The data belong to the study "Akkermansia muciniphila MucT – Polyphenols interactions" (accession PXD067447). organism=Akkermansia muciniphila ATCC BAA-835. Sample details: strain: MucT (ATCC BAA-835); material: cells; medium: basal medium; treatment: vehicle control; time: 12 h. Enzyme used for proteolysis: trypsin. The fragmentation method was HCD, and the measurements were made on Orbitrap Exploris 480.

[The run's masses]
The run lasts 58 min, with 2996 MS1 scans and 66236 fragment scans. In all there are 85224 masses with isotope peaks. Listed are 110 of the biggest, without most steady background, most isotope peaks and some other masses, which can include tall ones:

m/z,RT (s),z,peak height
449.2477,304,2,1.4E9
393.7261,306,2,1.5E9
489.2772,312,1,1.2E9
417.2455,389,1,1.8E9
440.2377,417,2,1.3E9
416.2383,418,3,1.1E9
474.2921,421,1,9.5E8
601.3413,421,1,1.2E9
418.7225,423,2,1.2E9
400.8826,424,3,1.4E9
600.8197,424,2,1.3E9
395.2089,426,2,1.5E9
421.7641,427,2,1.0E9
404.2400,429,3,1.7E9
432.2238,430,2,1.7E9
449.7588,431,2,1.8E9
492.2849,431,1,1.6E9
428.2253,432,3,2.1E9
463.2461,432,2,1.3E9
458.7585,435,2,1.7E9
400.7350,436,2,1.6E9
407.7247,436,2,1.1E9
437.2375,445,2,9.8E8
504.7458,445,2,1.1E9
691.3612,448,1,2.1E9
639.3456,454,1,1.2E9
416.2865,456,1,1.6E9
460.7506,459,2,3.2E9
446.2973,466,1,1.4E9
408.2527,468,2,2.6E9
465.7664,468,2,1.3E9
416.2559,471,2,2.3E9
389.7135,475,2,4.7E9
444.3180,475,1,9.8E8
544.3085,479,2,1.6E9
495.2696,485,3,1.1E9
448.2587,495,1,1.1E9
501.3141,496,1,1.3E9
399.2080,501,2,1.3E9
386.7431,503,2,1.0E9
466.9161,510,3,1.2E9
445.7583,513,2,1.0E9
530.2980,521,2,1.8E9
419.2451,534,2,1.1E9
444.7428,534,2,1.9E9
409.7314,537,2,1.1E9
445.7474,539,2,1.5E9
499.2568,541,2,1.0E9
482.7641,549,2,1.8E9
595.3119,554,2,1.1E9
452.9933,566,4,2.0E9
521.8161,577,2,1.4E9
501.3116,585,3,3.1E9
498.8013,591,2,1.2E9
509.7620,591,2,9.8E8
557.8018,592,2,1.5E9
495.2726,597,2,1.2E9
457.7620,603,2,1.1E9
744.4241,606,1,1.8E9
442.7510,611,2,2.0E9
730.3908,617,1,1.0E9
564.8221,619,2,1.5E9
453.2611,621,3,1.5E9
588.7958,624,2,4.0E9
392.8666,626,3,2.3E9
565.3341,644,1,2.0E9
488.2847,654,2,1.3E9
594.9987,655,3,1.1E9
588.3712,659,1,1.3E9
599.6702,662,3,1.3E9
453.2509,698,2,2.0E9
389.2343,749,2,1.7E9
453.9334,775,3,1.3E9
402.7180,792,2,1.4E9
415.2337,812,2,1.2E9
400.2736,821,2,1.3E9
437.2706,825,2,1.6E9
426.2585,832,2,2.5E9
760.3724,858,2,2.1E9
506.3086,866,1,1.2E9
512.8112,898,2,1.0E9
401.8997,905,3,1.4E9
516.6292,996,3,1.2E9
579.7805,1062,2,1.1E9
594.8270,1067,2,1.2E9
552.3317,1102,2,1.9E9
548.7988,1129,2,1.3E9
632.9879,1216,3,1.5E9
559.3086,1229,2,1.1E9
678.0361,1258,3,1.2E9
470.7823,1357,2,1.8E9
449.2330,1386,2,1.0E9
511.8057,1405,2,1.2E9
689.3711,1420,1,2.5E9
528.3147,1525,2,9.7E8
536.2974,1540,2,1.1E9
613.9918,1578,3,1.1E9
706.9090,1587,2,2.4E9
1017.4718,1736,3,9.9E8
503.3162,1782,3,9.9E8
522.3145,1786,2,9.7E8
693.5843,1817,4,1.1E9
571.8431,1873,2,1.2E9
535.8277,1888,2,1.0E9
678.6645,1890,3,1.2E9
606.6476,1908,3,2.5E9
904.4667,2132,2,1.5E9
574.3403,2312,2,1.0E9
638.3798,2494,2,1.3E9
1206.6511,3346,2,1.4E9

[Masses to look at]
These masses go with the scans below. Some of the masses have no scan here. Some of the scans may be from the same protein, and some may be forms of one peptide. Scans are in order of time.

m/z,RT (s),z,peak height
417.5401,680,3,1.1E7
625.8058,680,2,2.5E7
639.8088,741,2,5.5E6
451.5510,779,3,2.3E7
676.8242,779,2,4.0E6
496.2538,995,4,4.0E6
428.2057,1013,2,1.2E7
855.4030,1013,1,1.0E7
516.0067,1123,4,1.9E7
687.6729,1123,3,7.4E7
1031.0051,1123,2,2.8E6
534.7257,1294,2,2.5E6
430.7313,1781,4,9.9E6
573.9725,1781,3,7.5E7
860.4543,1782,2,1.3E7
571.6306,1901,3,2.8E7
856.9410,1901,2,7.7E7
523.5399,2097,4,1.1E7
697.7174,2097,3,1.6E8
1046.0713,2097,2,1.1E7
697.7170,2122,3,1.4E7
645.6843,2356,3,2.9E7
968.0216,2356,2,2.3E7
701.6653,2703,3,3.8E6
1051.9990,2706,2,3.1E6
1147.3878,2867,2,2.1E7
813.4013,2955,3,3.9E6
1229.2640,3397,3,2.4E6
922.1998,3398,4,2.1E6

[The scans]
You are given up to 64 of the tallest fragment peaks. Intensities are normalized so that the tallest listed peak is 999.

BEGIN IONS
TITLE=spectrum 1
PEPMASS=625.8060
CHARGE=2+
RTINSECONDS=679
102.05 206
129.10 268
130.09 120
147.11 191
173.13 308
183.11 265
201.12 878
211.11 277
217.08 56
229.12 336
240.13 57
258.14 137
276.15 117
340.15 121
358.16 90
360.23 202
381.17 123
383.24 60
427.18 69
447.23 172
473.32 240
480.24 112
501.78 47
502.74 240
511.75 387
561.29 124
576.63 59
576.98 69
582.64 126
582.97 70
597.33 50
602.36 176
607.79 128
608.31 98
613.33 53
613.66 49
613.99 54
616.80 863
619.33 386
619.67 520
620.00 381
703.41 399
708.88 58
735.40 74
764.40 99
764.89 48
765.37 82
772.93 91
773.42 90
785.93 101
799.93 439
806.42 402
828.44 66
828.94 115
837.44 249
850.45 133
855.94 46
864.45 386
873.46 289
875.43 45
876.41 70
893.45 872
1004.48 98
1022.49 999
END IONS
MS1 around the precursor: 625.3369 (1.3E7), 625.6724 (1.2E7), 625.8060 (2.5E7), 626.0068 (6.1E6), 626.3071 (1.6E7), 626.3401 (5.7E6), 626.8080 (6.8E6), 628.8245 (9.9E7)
ID: EVESCTELGRK - 99%
Source protein: Adenylate kinase (adk, B2UQN1)
Explained peaks: 147.11 = y1+; 360.23 = y3+; 473.32 = y4+; 602.36 = y5+; 703.41 = y6+; 806.42 = y7+; 893.45 = y8+; 447.23 = y8++; 1022.49 = y9+; 511.75 = y9++; 561.29 = y10++; 229.12 = b2+; 358.16 = b3+; 129.10 = y1-H2O+; 130.09 = y1-NH3+; 875.43 = y8-H2O+; 1004.48 = y9-H2O+; 502.74 = y9-H2O++; 211.11 = b2-H2O+; 340.15 = b3-H2O+; 427.18 = b4-H2O+; 102.05 = a1+; 201.12 = a2+; 616.80 = p-H2O++; 217.08 = int. ES

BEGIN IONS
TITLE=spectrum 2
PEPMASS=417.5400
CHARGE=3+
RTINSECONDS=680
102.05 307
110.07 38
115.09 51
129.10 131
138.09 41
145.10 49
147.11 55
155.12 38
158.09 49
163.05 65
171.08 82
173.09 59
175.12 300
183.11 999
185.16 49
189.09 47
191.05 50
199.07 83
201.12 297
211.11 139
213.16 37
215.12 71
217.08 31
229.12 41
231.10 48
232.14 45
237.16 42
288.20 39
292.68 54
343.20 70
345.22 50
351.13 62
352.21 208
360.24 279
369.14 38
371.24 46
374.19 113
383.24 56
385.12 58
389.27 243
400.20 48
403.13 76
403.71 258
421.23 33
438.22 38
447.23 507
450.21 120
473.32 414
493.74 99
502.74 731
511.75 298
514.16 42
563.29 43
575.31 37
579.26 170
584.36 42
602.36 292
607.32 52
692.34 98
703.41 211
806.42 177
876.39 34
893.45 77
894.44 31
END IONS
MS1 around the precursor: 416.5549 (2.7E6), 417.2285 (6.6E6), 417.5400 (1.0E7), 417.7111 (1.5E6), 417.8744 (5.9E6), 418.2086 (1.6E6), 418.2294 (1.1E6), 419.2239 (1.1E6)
Same neutral mass as scan 1, at another charge and at about the same time. The peaks in common include that scan's y3+, y4+, y5+, y6+, y7+, y8+, y8++ and y9++.
ID: EVESCTELGRK - 99%
Source protein: Adenylate kinase (adk, B2UQN1)
Explained peaks: 147.11 = y1+; 360.24 = y3+; 473.32 = y4+; 237.16 = y4++; 602.36 = y5+; 703.41 = y6+; 352.21 = y6++; 806.42 = y7+; 403.71 = y7++; 893.45 = y8+; 447.23 = y8++; 511.75 = y9++; 229.12 = b2+; 129.10 = y1-H2O+; 343.20 = y3-NH3+; 584.36 = y5-H2O+; 292.68 = y5-H2O++; 438.22 = y8-H2O++; 502.74 = y9-H2O++; 211.11 = b2-H2O+; 102.05 = a1+; 201.12 = a2+; 163.05 = int. SC-CO; 189.09 = int. ES-CO; 191.05 = int. SC; 199.07 = int. ES-H2O; 217.08 = int. ES; 231.10 = int. TE

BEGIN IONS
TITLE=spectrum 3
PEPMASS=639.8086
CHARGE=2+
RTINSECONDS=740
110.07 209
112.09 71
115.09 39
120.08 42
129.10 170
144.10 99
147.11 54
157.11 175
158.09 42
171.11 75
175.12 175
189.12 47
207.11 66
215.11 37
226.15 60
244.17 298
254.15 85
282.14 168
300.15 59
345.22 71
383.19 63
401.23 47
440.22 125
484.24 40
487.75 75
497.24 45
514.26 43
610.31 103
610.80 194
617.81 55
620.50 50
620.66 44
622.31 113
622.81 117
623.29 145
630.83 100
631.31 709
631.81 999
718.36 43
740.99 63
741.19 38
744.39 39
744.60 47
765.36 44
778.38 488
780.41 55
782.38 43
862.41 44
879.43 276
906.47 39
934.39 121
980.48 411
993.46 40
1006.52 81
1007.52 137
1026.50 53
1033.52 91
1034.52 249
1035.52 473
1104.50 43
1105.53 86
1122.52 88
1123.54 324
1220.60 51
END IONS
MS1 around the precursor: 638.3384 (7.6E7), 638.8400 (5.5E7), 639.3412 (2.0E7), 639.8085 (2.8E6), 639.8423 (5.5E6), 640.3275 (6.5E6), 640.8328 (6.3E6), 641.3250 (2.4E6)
ID: REVESCTELGR - 90%
Source protein: Adenylate kinase (adk, B2UQN1)
Explained peaks: 175.12 = y1+; 345.22 = y3+; 765.36 = y7+; 993.46 = y9+; 497.24 = y9++; 1122.52 = y10+; 514.26 = b4+; 934.39 = b8+; 1104.50 = b10+; 157.11 = y1-H2O+; 158.09 = y1-NH3+; 215.11 = y2-NH3+; 112.09 = R-NH3 immonium
Another precursor seems to contribute: RPFPPGQHGMR, charge 2, m/z 640.33; its peaks: 401.23 = b3+; 780.41 = b7+; 879.43 = y8+; 1026.50 = y9+; 1123.54 = y10+

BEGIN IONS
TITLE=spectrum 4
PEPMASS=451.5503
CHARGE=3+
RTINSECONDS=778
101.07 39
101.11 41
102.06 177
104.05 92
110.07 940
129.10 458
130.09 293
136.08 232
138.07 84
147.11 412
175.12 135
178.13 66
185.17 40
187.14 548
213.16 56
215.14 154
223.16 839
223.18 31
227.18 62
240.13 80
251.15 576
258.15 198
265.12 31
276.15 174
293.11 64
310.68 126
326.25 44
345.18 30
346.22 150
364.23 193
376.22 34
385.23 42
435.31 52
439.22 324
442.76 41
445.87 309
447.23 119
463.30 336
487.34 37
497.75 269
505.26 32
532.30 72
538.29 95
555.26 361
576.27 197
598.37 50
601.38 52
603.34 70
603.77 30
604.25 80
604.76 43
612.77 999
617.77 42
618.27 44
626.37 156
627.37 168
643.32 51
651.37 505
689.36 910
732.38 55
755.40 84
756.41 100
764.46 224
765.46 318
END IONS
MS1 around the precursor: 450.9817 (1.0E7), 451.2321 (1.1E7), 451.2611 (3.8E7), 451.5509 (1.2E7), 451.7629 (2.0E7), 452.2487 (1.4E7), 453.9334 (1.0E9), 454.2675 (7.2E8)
ID: KDDNMEAFARR - 99%
Source protein: Adenylate kinase (adk, B2UQN1)
Explained peaks: 175.12 = y1+; 310.68 = y5++; 497.75 = y8++; 555.26 = y9++; 612.77 = y10++; 385.23 = y3-NH3+; 532.30 = y4-NH3+; 603.34 = y5-NH3+; 732.38 = y6-NH3+; 603.77 = y10-H2O++; 101.11 = a1+; 445.87 = p-NH3+++; 102.06 = E immonium; 104.05 = M immonium

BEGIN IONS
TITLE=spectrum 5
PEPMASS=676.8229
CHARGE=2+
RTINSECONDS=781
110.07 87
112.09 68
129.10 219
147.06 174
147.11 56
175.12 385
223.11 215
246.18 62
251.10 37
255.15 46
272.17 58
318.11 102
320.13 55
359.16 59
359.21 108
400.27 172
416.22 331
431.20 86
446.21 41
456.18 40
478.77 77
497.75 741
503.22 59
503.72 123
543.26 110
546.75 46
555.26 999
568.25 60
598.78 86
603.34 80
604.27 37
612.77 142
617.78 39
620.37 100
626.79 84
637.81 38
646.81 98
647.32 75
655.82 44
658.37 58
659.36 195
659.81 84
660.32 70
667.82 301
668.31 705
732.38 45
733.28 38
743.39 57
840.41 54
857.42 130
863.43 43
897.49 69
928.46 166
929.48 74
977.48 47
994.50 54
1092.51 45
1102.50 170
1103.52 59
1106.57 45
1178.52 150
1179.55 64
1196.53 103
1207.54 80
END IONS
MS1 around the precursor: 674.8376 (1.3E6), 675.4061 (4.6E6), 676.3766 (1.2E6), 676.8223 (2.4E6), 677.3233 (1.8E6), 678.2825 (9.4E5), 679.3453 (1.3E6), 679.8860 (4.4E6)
The same neutral mass as scan 4, in a different charge state and at about the same time. Shared peaks include that scan's y1+, y8++, y9++ and y10++.
ID: KDDNMEAFARR - 99%
Source protein: Adenylate kinase (adk, B2UQN1)
Explained peaks: 175.12 = y1+; 620.37 = y5+; 994.50 = y8+; 497.75 = y8++; 555.26 = y9++; 612.77 = y10++; 359.16 = b3+; 733.28 = b6+; 1178.52 = b10+; 603.34 = y5-NH3+; 732.38 = y6-NH3+; 863.43 = y7-NH3+; 977.48 = y8-NH3+; 546.75 = y9-NH3++; 604.27 = y10-NH3++; 456.18 = b4-NH3+; 667.82 = p-H2O++; 668.31 = p-NH3++; 112.09 = R-NH3 immonium

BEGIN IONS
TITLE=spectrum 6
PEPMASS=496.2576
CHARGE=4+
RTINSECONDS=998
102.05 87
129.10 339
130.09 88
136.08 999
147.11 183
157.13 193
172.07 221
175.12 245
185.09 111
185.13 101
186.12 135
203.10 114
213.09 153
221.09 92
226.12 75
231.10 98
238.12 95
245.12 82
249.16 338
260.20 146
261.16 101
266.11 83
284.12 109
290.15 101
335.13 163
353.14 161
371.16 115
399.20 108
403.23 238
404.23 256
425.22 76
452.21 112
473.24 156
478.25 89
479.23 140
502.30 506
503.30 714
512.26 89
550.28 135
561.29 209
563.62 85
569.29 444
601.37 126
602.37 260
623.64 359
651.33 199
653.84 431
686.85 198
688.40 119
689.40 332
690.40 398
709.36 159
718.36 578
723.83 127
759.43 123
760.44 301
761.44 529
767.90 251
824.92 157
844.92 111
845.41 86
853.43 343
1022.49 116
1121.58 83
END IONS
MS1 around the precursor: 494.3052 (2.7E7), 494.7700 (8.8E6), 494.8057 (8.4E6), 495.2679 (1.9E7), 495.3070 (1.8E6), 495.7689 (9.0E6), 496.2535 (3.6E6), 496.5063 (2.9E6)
ID: no confident match
Part of the spectrum fits: ETASVVLDR, charge 2, m/z 495.27; its peaks: 175.12 = y1+; 231.10 = b2+; 290.15 = y2+; 403.23 = y3+; 502.30 = y4+; 601.37 = y5+; 688.40 = y6+; 759.43 = y7+

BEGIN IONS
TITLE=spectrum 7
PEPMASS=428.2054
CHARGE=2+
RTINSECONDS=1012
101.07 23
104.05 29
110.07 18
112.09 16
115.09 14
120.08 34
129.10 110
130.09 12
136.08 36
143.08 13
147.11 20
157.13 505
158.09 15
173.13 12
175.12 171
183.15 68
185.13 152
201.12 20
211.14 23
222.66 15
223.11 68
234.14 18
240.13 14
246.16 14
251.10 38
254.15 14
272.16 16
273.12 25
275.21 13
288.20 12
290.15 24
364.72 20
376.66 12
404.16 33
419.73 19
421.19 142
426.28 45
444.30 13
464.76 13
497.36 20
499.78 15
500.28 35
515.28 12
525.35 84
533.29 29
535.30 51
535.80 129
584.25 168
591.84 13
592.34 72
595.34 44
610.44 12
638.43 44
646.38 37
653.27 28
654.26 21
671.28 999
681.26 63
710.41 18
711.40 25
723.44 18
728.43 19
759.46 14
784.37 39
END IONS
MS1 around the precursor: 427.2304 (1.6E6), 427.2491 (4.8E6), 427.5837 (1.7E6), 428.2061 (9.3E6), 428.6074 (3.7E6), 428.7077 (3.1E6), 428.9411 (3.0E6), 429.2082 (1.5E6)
ID: ALSYMDR - 99%
Source protein: Adenylate kinase (adk, B2UQN1)
Explained peaks: 175.12 = y1+; 290.15 = y2+; 421.19 = y3+; 584.25 = y4+; 671.28 = y5+; 784.37 = y6+; 185.13 = b2+; 272.16 = b3+; 158.09 = y1-NH3+; 273.12 = y2-NH3+; 404.16 = y3-NH3+; 653.27 = y5-H2O+; 654.26 = y5-NH3+; 254.15 = b3-H2O+; 157.13 = a2+; 173.13 = int. LS-CO; 201.12 = int. LS; 223.11 = int. SY-CO; 251.10 = int. SY; 104.05 = M immonium; 112.09 = R-NH3 immonium; 136.08 = Y immonium
Another precursor seems to contribute: ARVVVLLEEKK, charge 3, m/z 428.61; its peaks: 147.11 = y1+; 275.21 = y2+; 426.28 = b4+; 525.35 = b5+; 533.29 = y4+; 638.43 = b6+; 646.38 = y5+; 759.46 = y6+

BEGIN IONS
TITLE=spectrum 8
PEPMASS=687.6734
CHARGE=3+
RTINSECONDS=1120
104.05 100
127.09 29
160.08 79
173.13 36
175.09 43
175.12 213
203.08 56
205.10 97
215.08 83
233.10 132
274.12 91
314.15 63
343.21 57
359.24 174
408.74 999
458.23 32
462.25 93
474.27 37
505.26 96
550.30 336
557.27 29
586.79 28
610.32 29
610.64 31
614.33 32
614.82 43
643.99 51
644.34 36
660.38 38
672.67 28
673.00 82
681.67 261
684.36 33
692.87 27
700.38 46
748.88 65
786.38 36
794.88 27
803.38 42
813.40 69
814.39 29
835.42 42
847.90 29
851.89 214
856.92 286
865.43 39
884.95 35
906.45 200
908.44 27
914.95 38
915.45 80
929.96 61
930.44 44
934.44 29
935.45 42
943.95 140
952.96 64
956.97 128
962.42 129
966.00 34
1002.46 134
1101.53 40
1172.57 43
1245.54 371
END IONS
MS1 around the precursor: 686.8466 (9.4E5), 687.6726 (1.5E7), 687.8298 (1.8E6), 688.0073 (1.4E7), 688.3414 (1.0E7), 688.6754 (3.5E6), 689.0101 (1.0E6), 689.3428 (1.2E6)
ID: MTVSEEREPADVSRDLAR - 99%
Source protein: Adenylate kinase (adk, B2UQN1)
Explained peaks: 175.12 = y1+; 359.24 = y3+; 474.27 = y4+; 408.74 = y7++; 550.30 = y10++; 614.82 = y11++; 692.87 = y12++; 865.43 = y15++; 914.95 = y16++; 643.99 = y17+++; 233.10 = b2+; 962.42 = b8+; 1245.54 = b11+; 851.89 = b15++; 908.44 = b16++; 943.95 = b17++; 700.38 = y6-NH3+; 684.36 = y12-NH3++; 748.88 = y13-NH3++; 813.40 = y14-NH3++; 856.92 = y15-NH3++; 906.45 = y16-NH3++; 956.97 = y17-NH3++; 215.08 = b2-H2O+; 314.15 = b3-H2O+; 935.45 = b17-NH3++; 205.10 = a2+; 681.67 = p-H2O+++; 343.21 = int. VSR; 458.23 = int. DVSR; 104.05 = M immonium; 915.45 = y16++ 13C
Another precursor seems to contribute: AMAVSETAWGSHK, charge 2, m/z 687.83; its peaks: 203.08 = b2+; 274.12 = b3+; 1002.46 = y9+; 1101.53 = y10+; 1172.57 = y11+

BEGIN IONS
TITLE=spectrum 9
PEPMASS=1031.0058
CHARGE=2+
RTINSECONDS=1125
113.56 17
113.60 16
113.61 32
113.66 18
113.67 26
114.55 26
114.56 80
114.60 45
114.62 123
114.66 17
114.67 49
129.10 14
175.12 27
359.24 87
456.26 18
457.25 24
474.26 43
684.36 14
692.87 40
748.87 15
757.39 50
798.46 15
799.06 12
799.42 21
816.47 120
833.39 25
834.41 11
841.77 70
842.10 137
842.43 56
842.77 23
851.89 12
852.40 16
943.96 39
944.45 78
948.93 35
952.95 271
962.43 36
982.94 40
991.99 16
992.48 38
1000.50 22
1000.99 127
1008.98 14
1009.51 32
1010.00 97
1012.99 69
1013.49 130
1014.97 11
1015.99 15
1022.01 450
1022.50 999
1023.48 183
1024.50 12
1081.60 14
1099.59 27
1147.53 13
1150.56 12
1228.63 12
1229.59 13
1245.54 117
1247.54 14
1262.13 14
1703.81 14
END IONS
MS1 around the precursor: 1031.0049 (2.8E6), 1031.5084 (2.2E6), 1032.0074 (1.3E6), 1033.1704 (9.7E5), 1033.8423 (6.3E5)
The same neutral mass as scan 8, in a different charge state and at about the same time. Recurring here: scan 8's b8+, b11+, b15++, b17++, y1+, y3+, y4+ and y12++.
ID: MTVSEEREPADVSRDLAR - 90%
Source protein: Adenylate kinase (adk, B2UQN1)
Explained peaks: 175.12 = y1+; 359.24 = y3+; 474.26 = y4+; 816.47 = y7+; 1099.59 = y10+; 1228.63 = y11+; 692.87 = y12++; 757.39 = y13++; 833.39 = b7+; 962.43 = b8+; 1245.54 = b11+; 851.89 = b15++; 943.96 = b17++; 456.26 = y4-H2O+; 457.25 = y4-NH3+; 798.46 = y7-H2O+; 684.36 = y12-NH3++; 748.87 = y13-NH3++; 1022.01 = p-H2O++; 1022.50 = p-NH3++; 852.40 = b15++ 13C

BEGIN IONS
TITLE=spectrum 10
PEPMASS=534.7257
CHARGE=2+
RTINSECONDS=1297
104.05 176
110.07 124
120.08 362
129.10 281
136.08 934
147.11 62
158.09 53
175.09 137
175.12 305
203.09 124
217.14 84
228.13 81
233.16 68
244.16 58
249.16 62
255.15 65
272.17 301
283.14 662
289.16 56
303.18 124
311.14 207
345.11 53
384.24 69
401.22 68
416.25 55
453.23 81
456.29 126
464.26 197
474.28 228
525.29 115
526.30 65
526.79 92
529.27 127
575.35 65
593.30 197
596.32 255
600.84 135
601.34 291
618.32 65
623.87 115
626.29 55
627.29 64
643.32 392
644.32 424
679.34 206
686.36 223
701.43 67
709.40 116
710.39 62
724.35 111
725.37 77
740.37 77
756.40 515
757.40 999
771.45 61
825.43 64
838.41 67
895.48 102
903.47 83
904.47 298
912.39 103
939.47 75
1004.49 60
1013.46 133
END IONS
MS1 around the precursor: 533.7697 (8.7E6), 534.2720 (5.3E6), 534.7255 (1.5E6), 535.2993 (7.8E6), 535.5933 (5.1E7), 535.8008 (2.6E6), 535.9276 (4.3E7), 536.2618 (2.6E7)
ID: DDNMEAFAR - 90%
Source protein: Adenylate kinase (adk, B2UQN1)
Explained peaks: 175.12 = y1+; 464.26 = y4+; 593.30 = y5+; 724.35 = y6+; 345.11 = b3+; 158.09 = y1-NH3+; 104.05 = M immonium; 120.08 = F immonium
Another precursor seems to contribute: YFLNQEPR, charge 2, m/z 533.77; its peaks: 272.17 = y2+; 311.14 = b2+; 529.27 = y4+; 643.32 = y5+; 756.40 = y6+; 903.47 = y7+

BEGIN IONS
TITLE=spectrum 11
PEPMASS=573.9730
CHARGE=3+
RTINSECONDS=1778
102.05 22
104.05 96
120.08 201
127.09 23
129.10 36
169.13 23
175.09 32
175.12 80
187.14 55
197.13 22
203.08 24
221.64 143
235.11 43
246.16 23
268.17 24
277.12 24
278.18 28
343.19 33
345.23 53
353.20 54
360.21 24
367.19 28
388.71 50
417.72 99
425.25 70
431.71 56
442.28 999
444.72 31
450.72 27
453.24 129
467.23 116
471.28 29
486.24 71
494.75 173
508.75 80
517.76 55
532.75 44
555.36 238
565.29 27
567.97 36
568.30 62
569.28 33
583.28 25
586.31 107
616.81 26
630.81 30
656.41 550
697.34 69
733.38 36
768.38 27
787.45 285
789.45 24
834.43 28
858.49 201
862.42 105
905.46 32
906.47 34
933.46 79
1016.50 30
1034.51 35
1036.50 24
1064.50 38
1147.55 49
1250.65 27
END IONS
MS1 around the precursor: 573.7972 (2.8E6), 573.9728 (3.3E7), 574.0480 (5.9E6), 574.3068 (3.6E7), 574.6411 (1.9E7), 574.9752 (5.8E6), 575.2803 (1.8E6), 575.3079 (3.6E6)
ID: RWKDFEAMTLPVAR - 99%
Source protein: Adenylate kinase (adk, B2UQN1)
Explained peaks: 175.12 = y1+; 246.16 = y2+; 345.23 = y3+; 442.28 = y4+; 221.64 = y4++; 555.36 = y5+; 278.18 = y5++; 656.41 = y6+; 787.45 = y7+; 858.49 = y8+; 343.19 = b2+; 471.28 = b3+; 586.31 = b4+; 733.38 = b5+; 367.19 = b5++; 862.42 = b6+; 431.71 = b6++; 933.46 = b7+; 467.23 = b7++; 1064.50 = b8+; 532.75 = b8++; 425.25 = y4-NH3+; 569.28 = b4-NH3+; 630.81 = b10-H2O++; 834.43 = a6+; 905.46 = a7+; 1036.50 = a8+; 567.97 = p-H2O+++; 169.13 = int. PV-CO; 175.09 = int. AM-CO; 197.13 = int. PV; 203.08 = int. AM; 268.17 = int. PVA; 277.12 = int. FE; 102.05 = E immonium; 104.05 = M immonium; 120.08 = F immonium; 568.30 = p-H2O+++ 13C; 906.47 = a7+ 13C

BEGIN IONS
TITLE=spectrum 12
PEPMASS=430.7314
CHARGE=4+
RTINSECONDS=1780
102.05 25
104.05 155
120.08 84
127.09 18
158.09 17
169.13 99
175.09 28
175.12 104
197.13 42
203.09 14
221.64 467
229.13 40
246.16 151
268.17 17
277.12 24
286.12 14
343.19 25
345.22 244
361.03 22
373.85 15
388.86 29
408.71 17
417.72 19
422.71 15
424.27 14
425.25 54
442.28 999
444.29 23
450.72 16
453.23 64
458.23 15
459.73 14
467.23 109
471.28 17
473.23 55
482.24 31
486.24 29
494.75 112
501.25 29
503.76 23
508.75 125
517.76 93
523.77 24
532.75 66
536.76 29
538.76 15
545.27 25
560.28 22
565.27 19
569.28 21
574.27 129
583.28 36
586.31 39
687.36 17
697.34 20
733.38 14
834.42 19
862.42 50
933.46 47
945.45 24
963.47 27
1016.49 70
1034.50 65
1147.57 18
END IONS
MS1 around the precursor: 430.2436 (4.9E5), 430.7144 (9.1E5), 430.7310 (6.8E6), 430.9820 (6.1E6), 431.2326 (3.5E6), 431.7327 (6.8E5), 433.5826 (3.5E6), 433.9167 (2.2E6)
Same neutral mass as scan 11, at another charge and at about the same time. Shared peaks include scan 11's b7+, b7++, b8++, y1+, y2+, y3+, y4+ and y4++.
ID: RWKDFEAMTLPVAR - 99%
Source protein: Adenylate kinase (adk, B2UQN1)
Explained peaks: 175.12 = y1+; 246.16 = y2+; 345.22 = y3+; 442.28 = y4+; 221.64 = y4++; 343.19 = b2+; 471.28 = b3+; 586.31 = b4+; 733.38 = b5+; 862.42 = b6+; 933.46 = b7+; 467.23 = b7++; 532.75 = b8++; 583.28 = b9++; 158.09 = y1-NH3+; 229.13 = y2-NH3+; 424.27 = y4-H2O+; 425.25 = y4-NH3+; 569.28 = b4-NH3+; 422.71 = b6-H2O++; 458.23 = b7-H2O++; 574.27 = b9-H2O++; 834.42 = a6+; 169.13 = int. PV-CO; 175.09 = int. AM-CO; 197.13 = int. PV; 203.09 = int. AM; 268.17 = int. PVA; 277.12 = int. FE; 102.05 = E immonium; 104.05 = M immonium; 120.08 = F immonium

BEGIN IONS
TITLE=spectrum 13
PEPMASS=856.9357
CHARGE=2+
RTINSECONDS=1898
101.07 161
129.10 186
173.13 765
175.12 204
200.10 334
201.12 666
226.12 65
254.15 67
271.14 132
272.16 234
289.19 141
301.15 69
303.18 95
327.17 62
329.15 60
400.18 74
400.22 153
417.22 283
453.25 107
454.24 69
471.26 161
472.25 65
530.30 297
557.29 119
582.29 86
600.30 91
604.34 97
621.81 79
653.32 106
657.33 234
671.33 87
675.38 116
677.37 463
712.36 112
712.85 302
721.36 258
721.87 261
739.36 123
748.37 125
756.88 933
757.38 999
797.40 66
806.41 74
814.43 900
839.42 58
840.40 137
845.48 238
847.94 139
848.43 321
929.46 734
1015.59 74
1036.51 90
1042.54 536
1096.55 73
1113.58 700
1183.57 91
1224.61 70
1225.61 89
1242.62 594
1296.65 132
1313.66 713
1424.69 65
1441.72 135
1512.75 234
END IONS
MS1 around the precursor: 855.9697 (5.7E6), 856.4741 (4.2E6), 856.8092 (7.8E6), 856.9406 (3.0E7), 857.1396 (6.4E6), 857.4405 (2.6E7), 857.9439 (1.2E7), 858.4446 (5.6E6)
ID: TVAQAEALDHFLNQR - 90%
Source protein: Adenylate kinase (adk, B2UQN1)
Explained peaks: 175.12 = y1+; 303.18 = y2+; 417.22 = y3+; 530.30 = y4+; 677.37 = y5+; 814.43 = y6+; 929.46 = y7+; 1042.54 = y8+; 1113.58 = y9+; 557.29 = y9++; 1242.62 = y10+; 621.81 = y10++; 1313.66 = y11+; 657.33 = y11++; 1441.72 = y12+; 721.36 = y12++; 1512.75 = y13+; 756.88 = y13++; 806.41 = y14++; 201.12 = b2+; 272.16 = b3+; 400.22 = b4+; 471.26 = b5+; 600.30 = b6+; 671.33 = b7+; 1036.51 = b10+; 1183.57 = b11+; 1296.65 = b12+; 797.40 = y6-NH3+; 1096.55 = y9-NH3+; 1224.61 = y10-H2O+; 1225.61 = y10-NH3+; 1424.69 = y12-NH3+; 712.36 = y12-H2O++; 712.85 = y12-NH3++; 748.37 = y13-NH3++; 254.15 = b3-H2O+; 453.25 = b5-H2O+; 582.29 = b6-H2O+; 653.32 = b7-H2O+; 173.13 = a2+; 847.94 = p-H2O++; 848.43 = p-NH3++; 200.10 = int. AQ; 271.14 = int. AQA; 329.15 = int. QAE; 101.07 = Q immonium; 721.87 = y12++ 13C; 757.38 = y13++ 13C
Another precursor seems to contribute: LKPDSVIIEPTSGNTGIGLAAVATSR, charge 3, m/z 856.48; its peaks: 604.34 = y6+; 675.38 = y7+; 845.48 = y9+; 1015.59 = y11+

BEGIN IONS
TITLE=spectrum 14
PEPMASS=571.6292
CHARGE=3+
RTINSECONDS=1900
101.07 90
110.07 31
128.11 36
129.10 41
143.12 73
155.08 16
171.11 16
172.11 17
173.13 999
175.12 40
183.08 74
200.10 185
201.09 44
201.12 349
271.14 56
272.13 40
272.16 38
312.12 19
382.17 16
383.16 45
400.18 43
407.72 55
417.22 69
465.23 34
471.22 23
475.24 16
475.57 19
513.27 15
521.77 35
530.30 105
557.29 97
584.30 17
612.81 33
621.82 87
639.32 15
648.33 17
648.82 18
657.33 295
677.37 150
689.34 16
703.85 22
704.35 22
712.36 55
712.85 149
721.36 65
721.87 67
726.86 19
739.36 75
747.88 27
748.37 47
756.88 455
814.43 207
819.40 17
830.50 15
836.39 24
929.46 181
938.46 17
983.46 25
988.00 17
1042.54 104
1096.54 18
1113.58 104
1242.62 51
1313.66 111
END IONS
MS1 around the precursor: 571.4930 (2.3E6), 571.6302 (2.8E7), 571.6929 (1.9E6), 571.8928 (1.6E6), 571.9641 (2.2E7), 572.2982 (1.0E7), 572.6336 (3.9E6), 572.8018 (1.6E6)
The same neutral mass as scan 13, at another charge and at about the same time. Recurring here: scan 13's y9+, y9++, y10+, y10++, y11+, y11++, y12++ and y13++.
ID: TVAQAEALDHFLNQR - 99%
Source protein: Adenylate kinase (adk, B2UQN1)
Explained peaks: 175.12 = y1+; 417.22 = y3+; 530.30 = y4+; 677.37 = y5+; 814.43 = y6+; 407.72 = y6++; 929.46 = y7+; 465.23 = y7++; 1042.54 = y8+; 521.77 = y8++; 1113.58 = y9+; 557.29 = y9++; 1242.62 = y10+; 621.82 = y10++; 1313.66 = y11+; 657.33 = y11++; 721.36 = y12++; 756.88 = y13++; 201.12 = b2+; 272.16 = b3+; 612.81 = y10-H2O++; 648.33 = y11-H2O++; 712.36 = y12-H2O++; 712.85 = y12-NH3++; 747.88 = y13-H2O++; 748.37 = y13-NH3++; 173.13 = a2+; 143.12 = int. VA-CO; 171.11 = int. VA; 172.11 = int. AQ-CO; 183.08 = int. AE-H2O; 200.10 = int. AQ; 201.09 = int. AE; 271.14 = int. AQA; 400.18 = int. AQAE; 101.07 = Q immonium; 110.07 = H immonium; 721.87 = y12++ 13C

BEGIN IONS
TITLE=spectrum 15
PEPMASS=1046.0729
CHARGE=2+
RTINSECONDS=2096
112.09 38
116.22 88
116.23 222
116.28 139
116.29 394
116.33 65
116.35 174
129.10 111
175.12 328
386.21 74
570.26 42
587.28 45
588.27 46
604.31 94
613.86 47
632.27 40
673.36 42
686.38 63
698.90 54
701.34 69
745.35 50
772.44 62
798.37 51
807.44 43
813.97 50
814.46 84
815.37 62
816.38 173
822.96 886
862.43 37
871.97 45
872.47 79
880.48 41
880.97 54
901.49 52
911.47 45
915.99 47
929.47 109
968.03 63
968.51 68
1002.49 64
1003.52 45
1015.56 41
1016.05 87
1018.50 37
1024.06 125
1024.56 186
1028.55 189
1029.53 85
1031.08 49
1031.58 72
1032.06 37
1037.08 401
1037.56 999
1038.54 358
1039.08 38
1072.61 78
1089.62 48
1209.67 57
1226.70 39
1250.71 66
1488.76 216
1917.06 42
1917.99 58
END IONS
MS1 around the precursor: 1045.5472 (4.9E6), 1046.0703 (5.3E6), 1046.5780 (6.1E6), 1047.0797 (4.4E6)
ID: FLADTFGLHSLSTGSLLRR - 99%
Source protein: Adenylate kinase (adk, B2UQN1)
Explained peaks: 175.12 = y1+; 1089.62 = y10+; 1226.70 = y11+; 613.86 = y11++; 698.90 = y13++; 772.44 = y14++; 822.96 = y15++; 880.48 = y16++; 915.99 = y17++; 1002.49 = b9+; 880.97 = b17++; 1917.06 = b18+; 1072.61 = y10-NH3+; 1209.67 = y11-NH3+; 813.97 = y15-H2O++; 814.46 = y15-NH3++; 871.97 = b17-H2O++; 1037.08 = p-H2O++; 1037.56 = p-NH3++; 112.09 = R-NH3 immonium; 872.47 = b17-H2O++ 13C

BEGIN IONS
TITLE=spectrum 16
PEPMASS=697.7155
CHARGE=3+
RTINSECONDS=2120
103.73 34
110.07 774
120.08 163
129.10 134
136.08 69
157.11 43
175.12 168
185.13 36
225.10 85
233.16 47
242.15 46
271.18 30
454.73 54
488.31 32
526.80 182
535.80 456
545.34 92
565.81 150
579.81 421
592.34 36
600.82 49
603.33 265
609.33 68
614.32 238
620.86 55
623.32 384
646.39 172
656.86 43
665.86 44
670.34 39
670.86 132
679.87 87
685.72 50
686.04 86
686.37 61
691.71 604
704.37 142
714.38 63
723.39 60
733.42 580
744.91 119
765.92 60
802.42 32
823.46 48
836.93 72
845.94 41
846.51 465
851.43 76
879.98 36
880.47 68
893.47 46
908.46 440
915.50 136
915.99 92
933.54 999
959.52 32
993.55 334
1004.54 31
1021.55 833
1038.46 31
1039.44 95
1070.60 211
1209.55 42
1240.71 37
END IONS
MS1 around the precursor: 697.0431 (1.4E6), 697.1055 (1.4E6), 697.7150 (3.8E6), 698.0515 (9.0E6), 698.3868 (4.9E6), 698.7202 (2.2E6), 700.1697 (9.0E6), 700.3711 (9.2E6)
ID: RFLADTFGLHSLSTGSLLR - 99%
Source protein: Adenylate kinase (adk, B2UQN1)
Explained peaks: 175.12 = y1+; 545.34 = y5+; 646.39 = y6+; 733.42 = y7+; 846.51 = y8+; 933.54 = y9+; 1070.60 = y10+; 535.80 = y10++; 592.34 = y11++; 1240.71 = y12+; 620.86 = y12++; 744.91 = y14++; 603.33 = b5+; 704.37 = b6+; 851.43 = b7+; 908.46 = b8+; 454.73 = b8++; 1021.55 = b9+; 579.81 = b10++; 623.32 = b11++; 679.87 = b12++; 723.39 = b13++; 802.42 = b15++; 845.94 = b16++; 157.11 = y1-H2O+; 271.18 = y2-NH3+; 526.80 = y10-H2O++; 959.52 = y18-NH3++; 686.37 = b6-H2O+; 614.32 = b11-H2O++; 670.86 = b12-H2O++; 714.38 = b13-H2O++; 836.93 = b16-H2O++; 893.47 = b17-H2O++; 880.47 = a8+; 993.55 = a9+; 691.71 = p-H2O+++; 185.13 = int. LA; 225.10 = int. HS; 110.07 = H immonium; 120.08 = F immonium

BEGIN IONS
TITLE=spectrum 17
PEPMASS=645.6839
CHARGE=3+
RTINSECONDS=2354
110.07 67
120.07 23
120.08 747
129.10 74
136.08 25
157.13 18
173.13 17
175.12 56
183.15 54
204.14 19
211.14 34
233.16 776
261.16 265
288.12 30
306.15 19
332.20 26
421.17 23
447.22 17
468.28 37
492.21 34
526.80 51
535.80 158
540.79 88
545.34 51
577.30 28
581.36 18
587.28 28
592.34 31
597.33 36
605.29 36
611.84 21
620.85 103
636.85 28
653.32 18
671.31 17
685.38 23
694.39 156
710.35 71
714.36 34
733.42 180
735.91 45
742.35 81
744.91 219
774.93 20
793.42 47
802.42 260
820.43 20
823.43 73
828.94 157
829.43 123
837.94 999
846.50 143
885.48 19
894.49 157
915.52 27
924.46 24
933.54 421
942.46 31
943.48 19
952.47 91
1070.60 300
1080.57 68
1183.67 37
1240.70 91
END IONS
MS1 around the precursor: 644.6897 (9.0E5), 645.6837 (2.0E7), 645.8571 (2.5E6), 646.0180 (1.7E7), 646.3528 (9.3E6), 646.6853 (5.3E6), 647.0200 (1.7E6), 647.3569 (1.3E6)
Against scan 16, this peptide measures about 156.09 Da lighter. The peaks in common include scan 16's y8+, y9+, y10+, y10++, y11++, y12+, y12++ and y14++. Shifted by that mass: scan 16's b5+ to 447.22 (b4+ here).
ID: FLADTFGLHSLSTGSLLR - 99%
Source protein: Adenylate kinase (adk, B2UQN1)
Explained peaks: 175.12 = y1+; 545.34 = y5+; 733.42 = y7+; 846.50 = y8+; 933.54 = y9+; 1070.60 = y10+; 535.80 = y10++; 1183.67 = y11+; 592.34 = y11++; 1240.70 = y12+; 620.85 = y12++; 694.39 = y13++; 744.91 = y14++; 802.42 = y15++; 837.94 = y16++; 894.49 = y17++; 261.16 = b2+; 332.20 = b3+; 447.22 = b4+; 915.52 = y9-H2O+; 526.80 = y10-H2O++; 611.84 = y12-H2O++; 685.38 = y13-H2O++; 735.91 = y14-H2O++; 793.42 = y15-H2O++; 828.94 = y16-H2O++; 829.43 = y16-NH3++; 885.48 = y17-H2O++; 233.16 = a2+; 288.12 = int. ADT; 306.15 = int. TFG; 421.17 = int. DTFG; 110.07 = H immonium; 120.08 = F immonium

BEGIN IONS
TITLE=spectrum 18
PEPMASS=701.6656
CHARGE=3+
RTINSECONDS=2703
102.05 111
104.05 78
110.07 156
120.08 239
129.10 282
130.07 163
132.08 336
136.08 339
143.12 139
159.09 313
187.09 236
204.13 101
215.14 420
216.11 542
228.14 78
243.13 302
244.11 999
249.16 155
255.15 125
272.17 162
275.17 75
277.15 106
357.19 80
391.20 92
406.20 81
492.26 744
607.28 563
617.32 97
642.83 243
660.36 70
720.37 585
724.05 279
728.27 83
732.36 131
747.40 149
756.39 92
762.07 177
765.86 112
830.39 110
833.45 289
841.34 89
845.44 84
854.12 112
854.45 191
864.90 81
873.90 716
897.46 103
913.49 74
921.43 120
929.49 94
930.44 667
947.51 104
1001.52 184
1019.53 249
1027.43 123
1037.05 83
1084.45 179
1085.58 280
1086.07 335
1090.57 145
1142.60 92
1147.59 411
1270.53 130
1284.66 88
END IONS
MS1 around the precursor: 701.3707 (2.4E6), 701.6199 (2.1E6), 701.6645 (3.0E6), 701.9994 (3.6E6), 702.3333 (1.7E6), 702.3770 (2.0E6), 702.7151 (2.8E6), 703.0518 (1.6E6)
ID: GWLSEMDHGAWLLDGYPR - 99%
Source protein: Adenylate kinase (adk, B2UQN1)
Explained peaks: 272.17 = y2+; 492.26 = y4+; 607.28 = y5+; 720.37 = y6+; 833.45 = y7+; 1019.53 = y8+; 1090.57 = y9+; 1147.59 = y10+; 1284.66 = y11+; 642.83 = y11++; 765.86 = y13++; 830.39 = y14++; 873.90 = y15++; 930.44 = y16++; 244.11 = b2+; 357.19 = b3+; 1084.45 = b10+; 1270.53 = b11+; 255.15 = y2-NH3+; 1001.52 = y8-H2O+; 864.90 = y15-H2O++; 921.43 = y16-H2O++; 216.11 = a2+; 102.05 = E immonium; 104.05 = M immonium; 110.07 = H immonium; 136.08 = Y immonium; 159.09 = W immonium

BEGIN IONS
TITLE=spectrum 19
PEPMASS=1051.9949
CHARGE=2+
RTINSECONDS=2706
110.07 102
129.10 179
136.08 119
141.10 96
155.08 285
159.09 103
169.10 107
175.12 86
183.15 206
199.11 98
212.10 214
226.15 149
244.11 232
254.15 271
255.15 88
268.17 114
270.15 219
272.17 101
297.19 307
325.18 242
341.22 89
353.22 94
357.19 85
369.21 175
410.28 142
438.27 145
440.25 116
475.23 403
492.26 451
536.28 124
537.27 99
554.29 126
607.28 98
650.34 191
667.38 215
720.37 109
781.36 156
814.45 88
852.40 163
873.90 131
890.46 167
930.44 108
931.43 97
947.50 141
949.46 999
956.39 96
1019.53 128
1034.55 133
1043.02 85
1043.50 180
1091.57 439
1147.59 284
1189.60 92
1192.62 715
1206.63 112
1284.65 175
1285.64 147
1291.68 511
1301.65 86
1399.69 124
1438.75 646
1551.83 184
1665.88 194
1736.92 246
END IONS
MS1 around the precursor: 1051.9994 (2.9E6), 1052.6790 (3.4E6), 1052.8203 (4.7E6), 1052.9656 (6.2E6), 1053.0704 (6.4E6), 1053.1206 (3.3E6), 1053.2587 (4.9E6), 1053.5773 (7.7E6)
The same neutral mass as scan 18, at another charge and at about the same time. Recurring here: that scan's y4+, y5+, y6+, y8+, y10+, y11+, y15++ and y16++.
ID: GWLSEMDHGAWLLDGYPR - 99%
Source protein: Adenylate kinase (adk, B2UQN1)
Explained peaks: 175.12 = y1+; 272.17 = y2+; 492.26 = y4+; 607.28 = y5+; 720.37 = y6+; 1019.53 = y8+; 1147.59 = y10+; 1284.65 = y11+; 1399.69 = y12+; 873.90 = y15++; 930.44 = y16++; 244.11 = b2+; 357.19 = b3+; 956.39 = b8+; 255.15 = y2-NH3+; 475.23 = y4-NH3+; 537.27 = y9-NH3++; 110.07 = H immonium; 136.08 = Y immonium; 159.09 = W immonium

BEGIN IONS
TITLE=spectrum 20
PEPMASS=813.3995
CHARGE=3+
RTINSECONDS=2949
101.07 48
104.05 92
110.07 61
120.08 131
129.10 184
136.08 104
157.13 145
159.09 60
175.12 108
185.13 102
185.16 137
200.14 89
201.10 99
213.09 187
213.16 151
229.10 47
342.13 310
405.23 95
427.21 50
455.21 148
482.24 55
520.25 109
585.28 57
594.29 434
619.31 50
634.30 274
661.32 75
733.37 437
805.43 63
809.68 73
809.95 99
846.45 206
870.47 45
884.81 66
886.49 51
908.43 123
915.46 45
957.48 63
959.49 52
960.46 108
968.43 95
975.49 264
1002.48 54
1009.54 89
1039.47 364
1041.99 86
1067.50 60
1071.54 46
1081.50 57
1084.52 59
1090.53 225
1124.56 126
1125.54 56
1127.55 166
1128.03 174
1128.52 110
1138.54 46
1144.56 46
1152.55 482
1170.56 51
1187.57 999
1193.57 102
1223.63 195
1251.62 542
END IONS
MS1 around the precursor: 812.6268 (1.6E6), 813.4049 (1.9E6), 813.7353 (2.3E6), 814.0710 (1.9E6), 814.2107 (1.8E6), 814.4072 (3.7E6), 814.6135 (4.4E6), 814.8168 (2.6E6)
ID: ALSYMDRAMLVPDEIVNDMVR - 99%
Source protein: Adenylate kinase (adk, B2UQN1)
Explained peaks: 175.12 = y1+; 405.23 = y3+; 520.25 = y4+; 634.30 = y5+; 733.37 = y6+; 846.45 = y7+; 975.49 = y8+; 1090.53 = y9+; 1187.57 = y10+; 594.29 = y10++; 1002.48 = y17++; 1127.55 = y19++; 185.13 = b2+; 908.43 = b8+; 1039.47 = b9+; 1152.55 = b10+; 1251.62 = b11+; 957.48 = y8-H2O+; 1170.56 = y10-NH3+; 585.28 = y10-H2O++; 157.13 = a2+; 1124.56 = a10+; 1223.63 = a11+; 185.16 = int. LV-CO; 213.09 = int. PD; 213.16 = int. LV; 342.13 = int. PDE; 455.21 = int. PDEI; 104.05 = M immonium; 136.08 = Y immonium

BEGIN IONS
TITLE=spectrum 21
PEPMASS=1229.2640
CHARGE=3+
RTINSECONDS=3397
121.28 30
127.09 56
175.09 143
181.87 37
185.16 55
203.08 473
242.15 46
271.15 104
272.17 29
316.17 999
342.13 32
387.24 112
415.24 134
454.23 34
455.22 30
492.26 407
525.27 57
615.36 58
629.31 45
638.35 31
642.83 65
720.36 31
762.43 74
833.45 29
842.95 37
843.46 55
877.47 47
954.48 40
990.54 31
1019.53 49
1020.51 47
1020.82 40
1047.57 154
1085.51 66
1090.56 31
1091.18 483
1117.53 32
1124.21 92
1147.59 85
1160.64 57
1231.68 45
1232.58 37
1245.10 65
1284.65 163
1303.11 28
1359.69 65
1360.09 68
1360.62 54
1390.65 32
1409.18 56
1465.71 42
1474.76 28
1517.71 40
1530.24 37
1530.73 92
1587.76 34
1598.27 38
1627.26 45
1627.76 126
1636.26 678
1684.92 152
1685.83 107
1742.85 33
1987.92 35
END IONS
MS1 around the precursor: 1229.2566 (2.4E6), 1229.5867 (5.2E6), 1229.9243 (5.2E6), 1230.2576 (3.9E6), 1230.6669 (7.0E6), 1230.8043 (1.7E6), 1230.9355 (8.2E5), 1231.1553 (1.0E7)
Relative to scan 19, this peptide measures about 1582.79 Da heavier. The peaks in common include scan 19's y2+, y4+, y6+, y8+, y10+ and y11+.
ID: AMLVPDEIVNDMVRGWLSEMDHGAWLLDGYPR - 99%
Source protein: Adenylate kinase (adk, B2UQN1)
Explained peaks: 272.17 = y2+; 492.26 = y4+; 720.36 = y6+; 833.45 = y7+; 1019.53 = y8+; 1090.56 = y9+; 1147.59 = y10+; 1284.65 = y11+; 642.83 = y11++; 1530.73 = y13+; 1245.10 = y21++; 1409.18 = y24++; 1465.71 = y25++; 1530.24 = y26++; 1587.76 = y27++; 1636.26 = y28++; 1685.83 = y29++; 1124.21 = y29+++; 203.08 = b2+; 316.17 = b3+; 415.24 = b4+; 1627.26 = y28-H2O++; 1627.76 = y28-NH3++; 175.09 = a2+; 387.24 = a4+; 342.13 = int. PDE

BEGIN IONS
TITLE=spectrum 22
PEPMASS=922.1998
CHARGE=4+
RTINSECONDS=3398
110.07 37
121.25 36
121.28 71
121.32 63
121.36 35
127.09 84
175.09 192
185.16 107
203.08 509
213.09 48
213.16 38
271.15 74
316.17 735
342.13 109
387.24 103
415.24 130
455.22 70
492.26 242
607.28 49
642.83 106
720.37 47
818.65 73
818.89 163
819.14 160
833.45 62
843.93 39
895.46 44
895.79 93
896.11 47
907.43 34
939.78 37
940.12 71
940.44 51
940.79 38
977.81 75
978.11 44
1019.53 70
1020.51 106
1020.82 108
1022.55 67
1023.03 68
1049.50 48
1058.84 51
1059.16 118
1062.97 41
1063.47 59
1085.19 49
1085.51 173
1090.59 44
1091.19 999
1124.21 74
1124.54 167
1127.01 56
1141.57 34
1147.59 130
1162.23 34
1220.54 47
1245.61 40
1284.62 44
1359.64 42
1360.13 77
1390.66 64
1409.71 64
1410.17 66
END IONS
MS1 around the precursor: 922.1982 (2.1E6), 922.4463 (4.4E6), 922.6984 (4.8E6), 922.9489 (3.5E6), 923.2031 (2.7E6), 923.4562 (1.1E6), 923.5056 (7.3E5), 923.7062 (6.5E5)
The same neutral mass as scan 21, in a different charge state and at about the same time. Shared peaks include scan 21's b4+, y4+, y6+, y7+, y8+, y10+, y11++ and y29+++.
ID: AMLVPDEIVNDMVRGWLSEMDHGAWLLDGYPR - 90%
Source protein: Adenylate kinase (adk, B2UQN1)
Explained peaks: 492.26 = y4+; 607.28 = y5+; 720.37 = y6+; 833.45 = y7+; 1019.53 = y8+; 1147.59 = y10+; 642.83 = y11++; 1359.64 = y23++; 939.78 = y24+++; 1058.84 = y27+++; 1091.19 = y28+++; 1124.21 = y29+++; 203.08 = b2+; 316.17 = b3+; 415.24 = b4+; 175.09 = a2+; 387.24 = a4+; 185.16 = int. LV-CO; 213.09 = int. PD; 213.16 = int. LV; 342.13 = int. PDE; 455.22 = int. PDEI; 110.07 = H immonium; 940.12 = y24+++ 13C; 1059.16 = y27+++ 13C; 1124.54 = y29+++ 13C; 1360.13 = y23++ 13C

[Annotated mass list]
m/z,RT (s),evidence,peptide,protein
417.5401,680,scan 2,EVESCTELGRK,adk
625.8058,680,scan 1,EVESCTELGRK,adk
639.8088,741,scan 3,REVESCTELGR,adk
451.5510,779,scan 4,KDDNMEAFARR,adk
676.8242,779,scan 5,KDDNMEAFARR,adk
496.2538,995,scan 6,unknown,-
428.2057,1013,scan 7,ALSYMDR,adk
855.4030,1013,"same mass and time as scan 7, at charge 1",ALSYMDR,adk
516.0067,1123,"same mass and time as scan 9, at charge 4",MTVSEEREPADVSRDLAR,adk
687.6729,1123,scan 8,MTVSEEREPADVSRDLAR,adk
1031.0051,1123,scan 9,MTVSEEREPADVSRDLAR,adk
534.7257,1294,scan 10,DDNMEAFAR,adk
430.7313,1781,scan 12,RWKDFEAMTLPVAR,adk
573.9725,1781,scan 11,RWKDFEAMTLPVAR,adk
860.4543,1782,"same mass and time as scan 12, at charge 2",RWKDFEAMTLPVAR,adk
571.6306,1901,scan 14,TVAQAEALDHFLNQR,adk
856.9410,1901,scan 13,TVAQAEALDHFLNQR,adk
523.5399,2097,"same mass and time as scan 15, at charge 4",FLADTFGLHSLSTGSLLRR,adk
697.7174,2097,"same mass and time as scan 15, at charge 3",FLADTFGLHSLSTGSLLRR,adk
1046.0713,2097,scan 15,FLADTFGLHSLSTGSLLRR,adk
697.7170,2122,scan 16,RFLADTFGLHSLSTGSLLR,adk
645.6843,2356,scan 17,FLADTFGLHSLSTGSLLR,adk
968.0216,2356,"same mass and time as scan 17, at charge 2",FLADTFGLHSLSTGSLLR,adk
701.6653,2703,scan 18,GWLSEMDHGAWLLDGYPR,adk
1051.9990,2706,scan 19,GWLSEMDHGAWLLDGYPR,adk
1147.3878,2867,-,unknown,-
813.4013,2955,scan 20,ALSYMDRAMLVPDEIVNDMVR,adk
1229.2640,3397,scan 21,AMLVPDEIVNDMVRGWLSEMDHGAWLLDGYPR,adk
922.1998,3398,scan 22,AMLVPDEIVNDMVRGWLSEMDHGAWLLDGYPR,adk

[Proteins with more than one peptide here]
- Scans 1, 2, 3, 4, 5, 7, 8, 9, 10, 11, 12, 13, 14, 15, 16, 17, 18, 19, 20, 21 and 22: 14 peptides of Adenylate kinase (adk, B2UQN1). These scans cover residues 22-106, 158-181 and 192-209 of its 216 residues.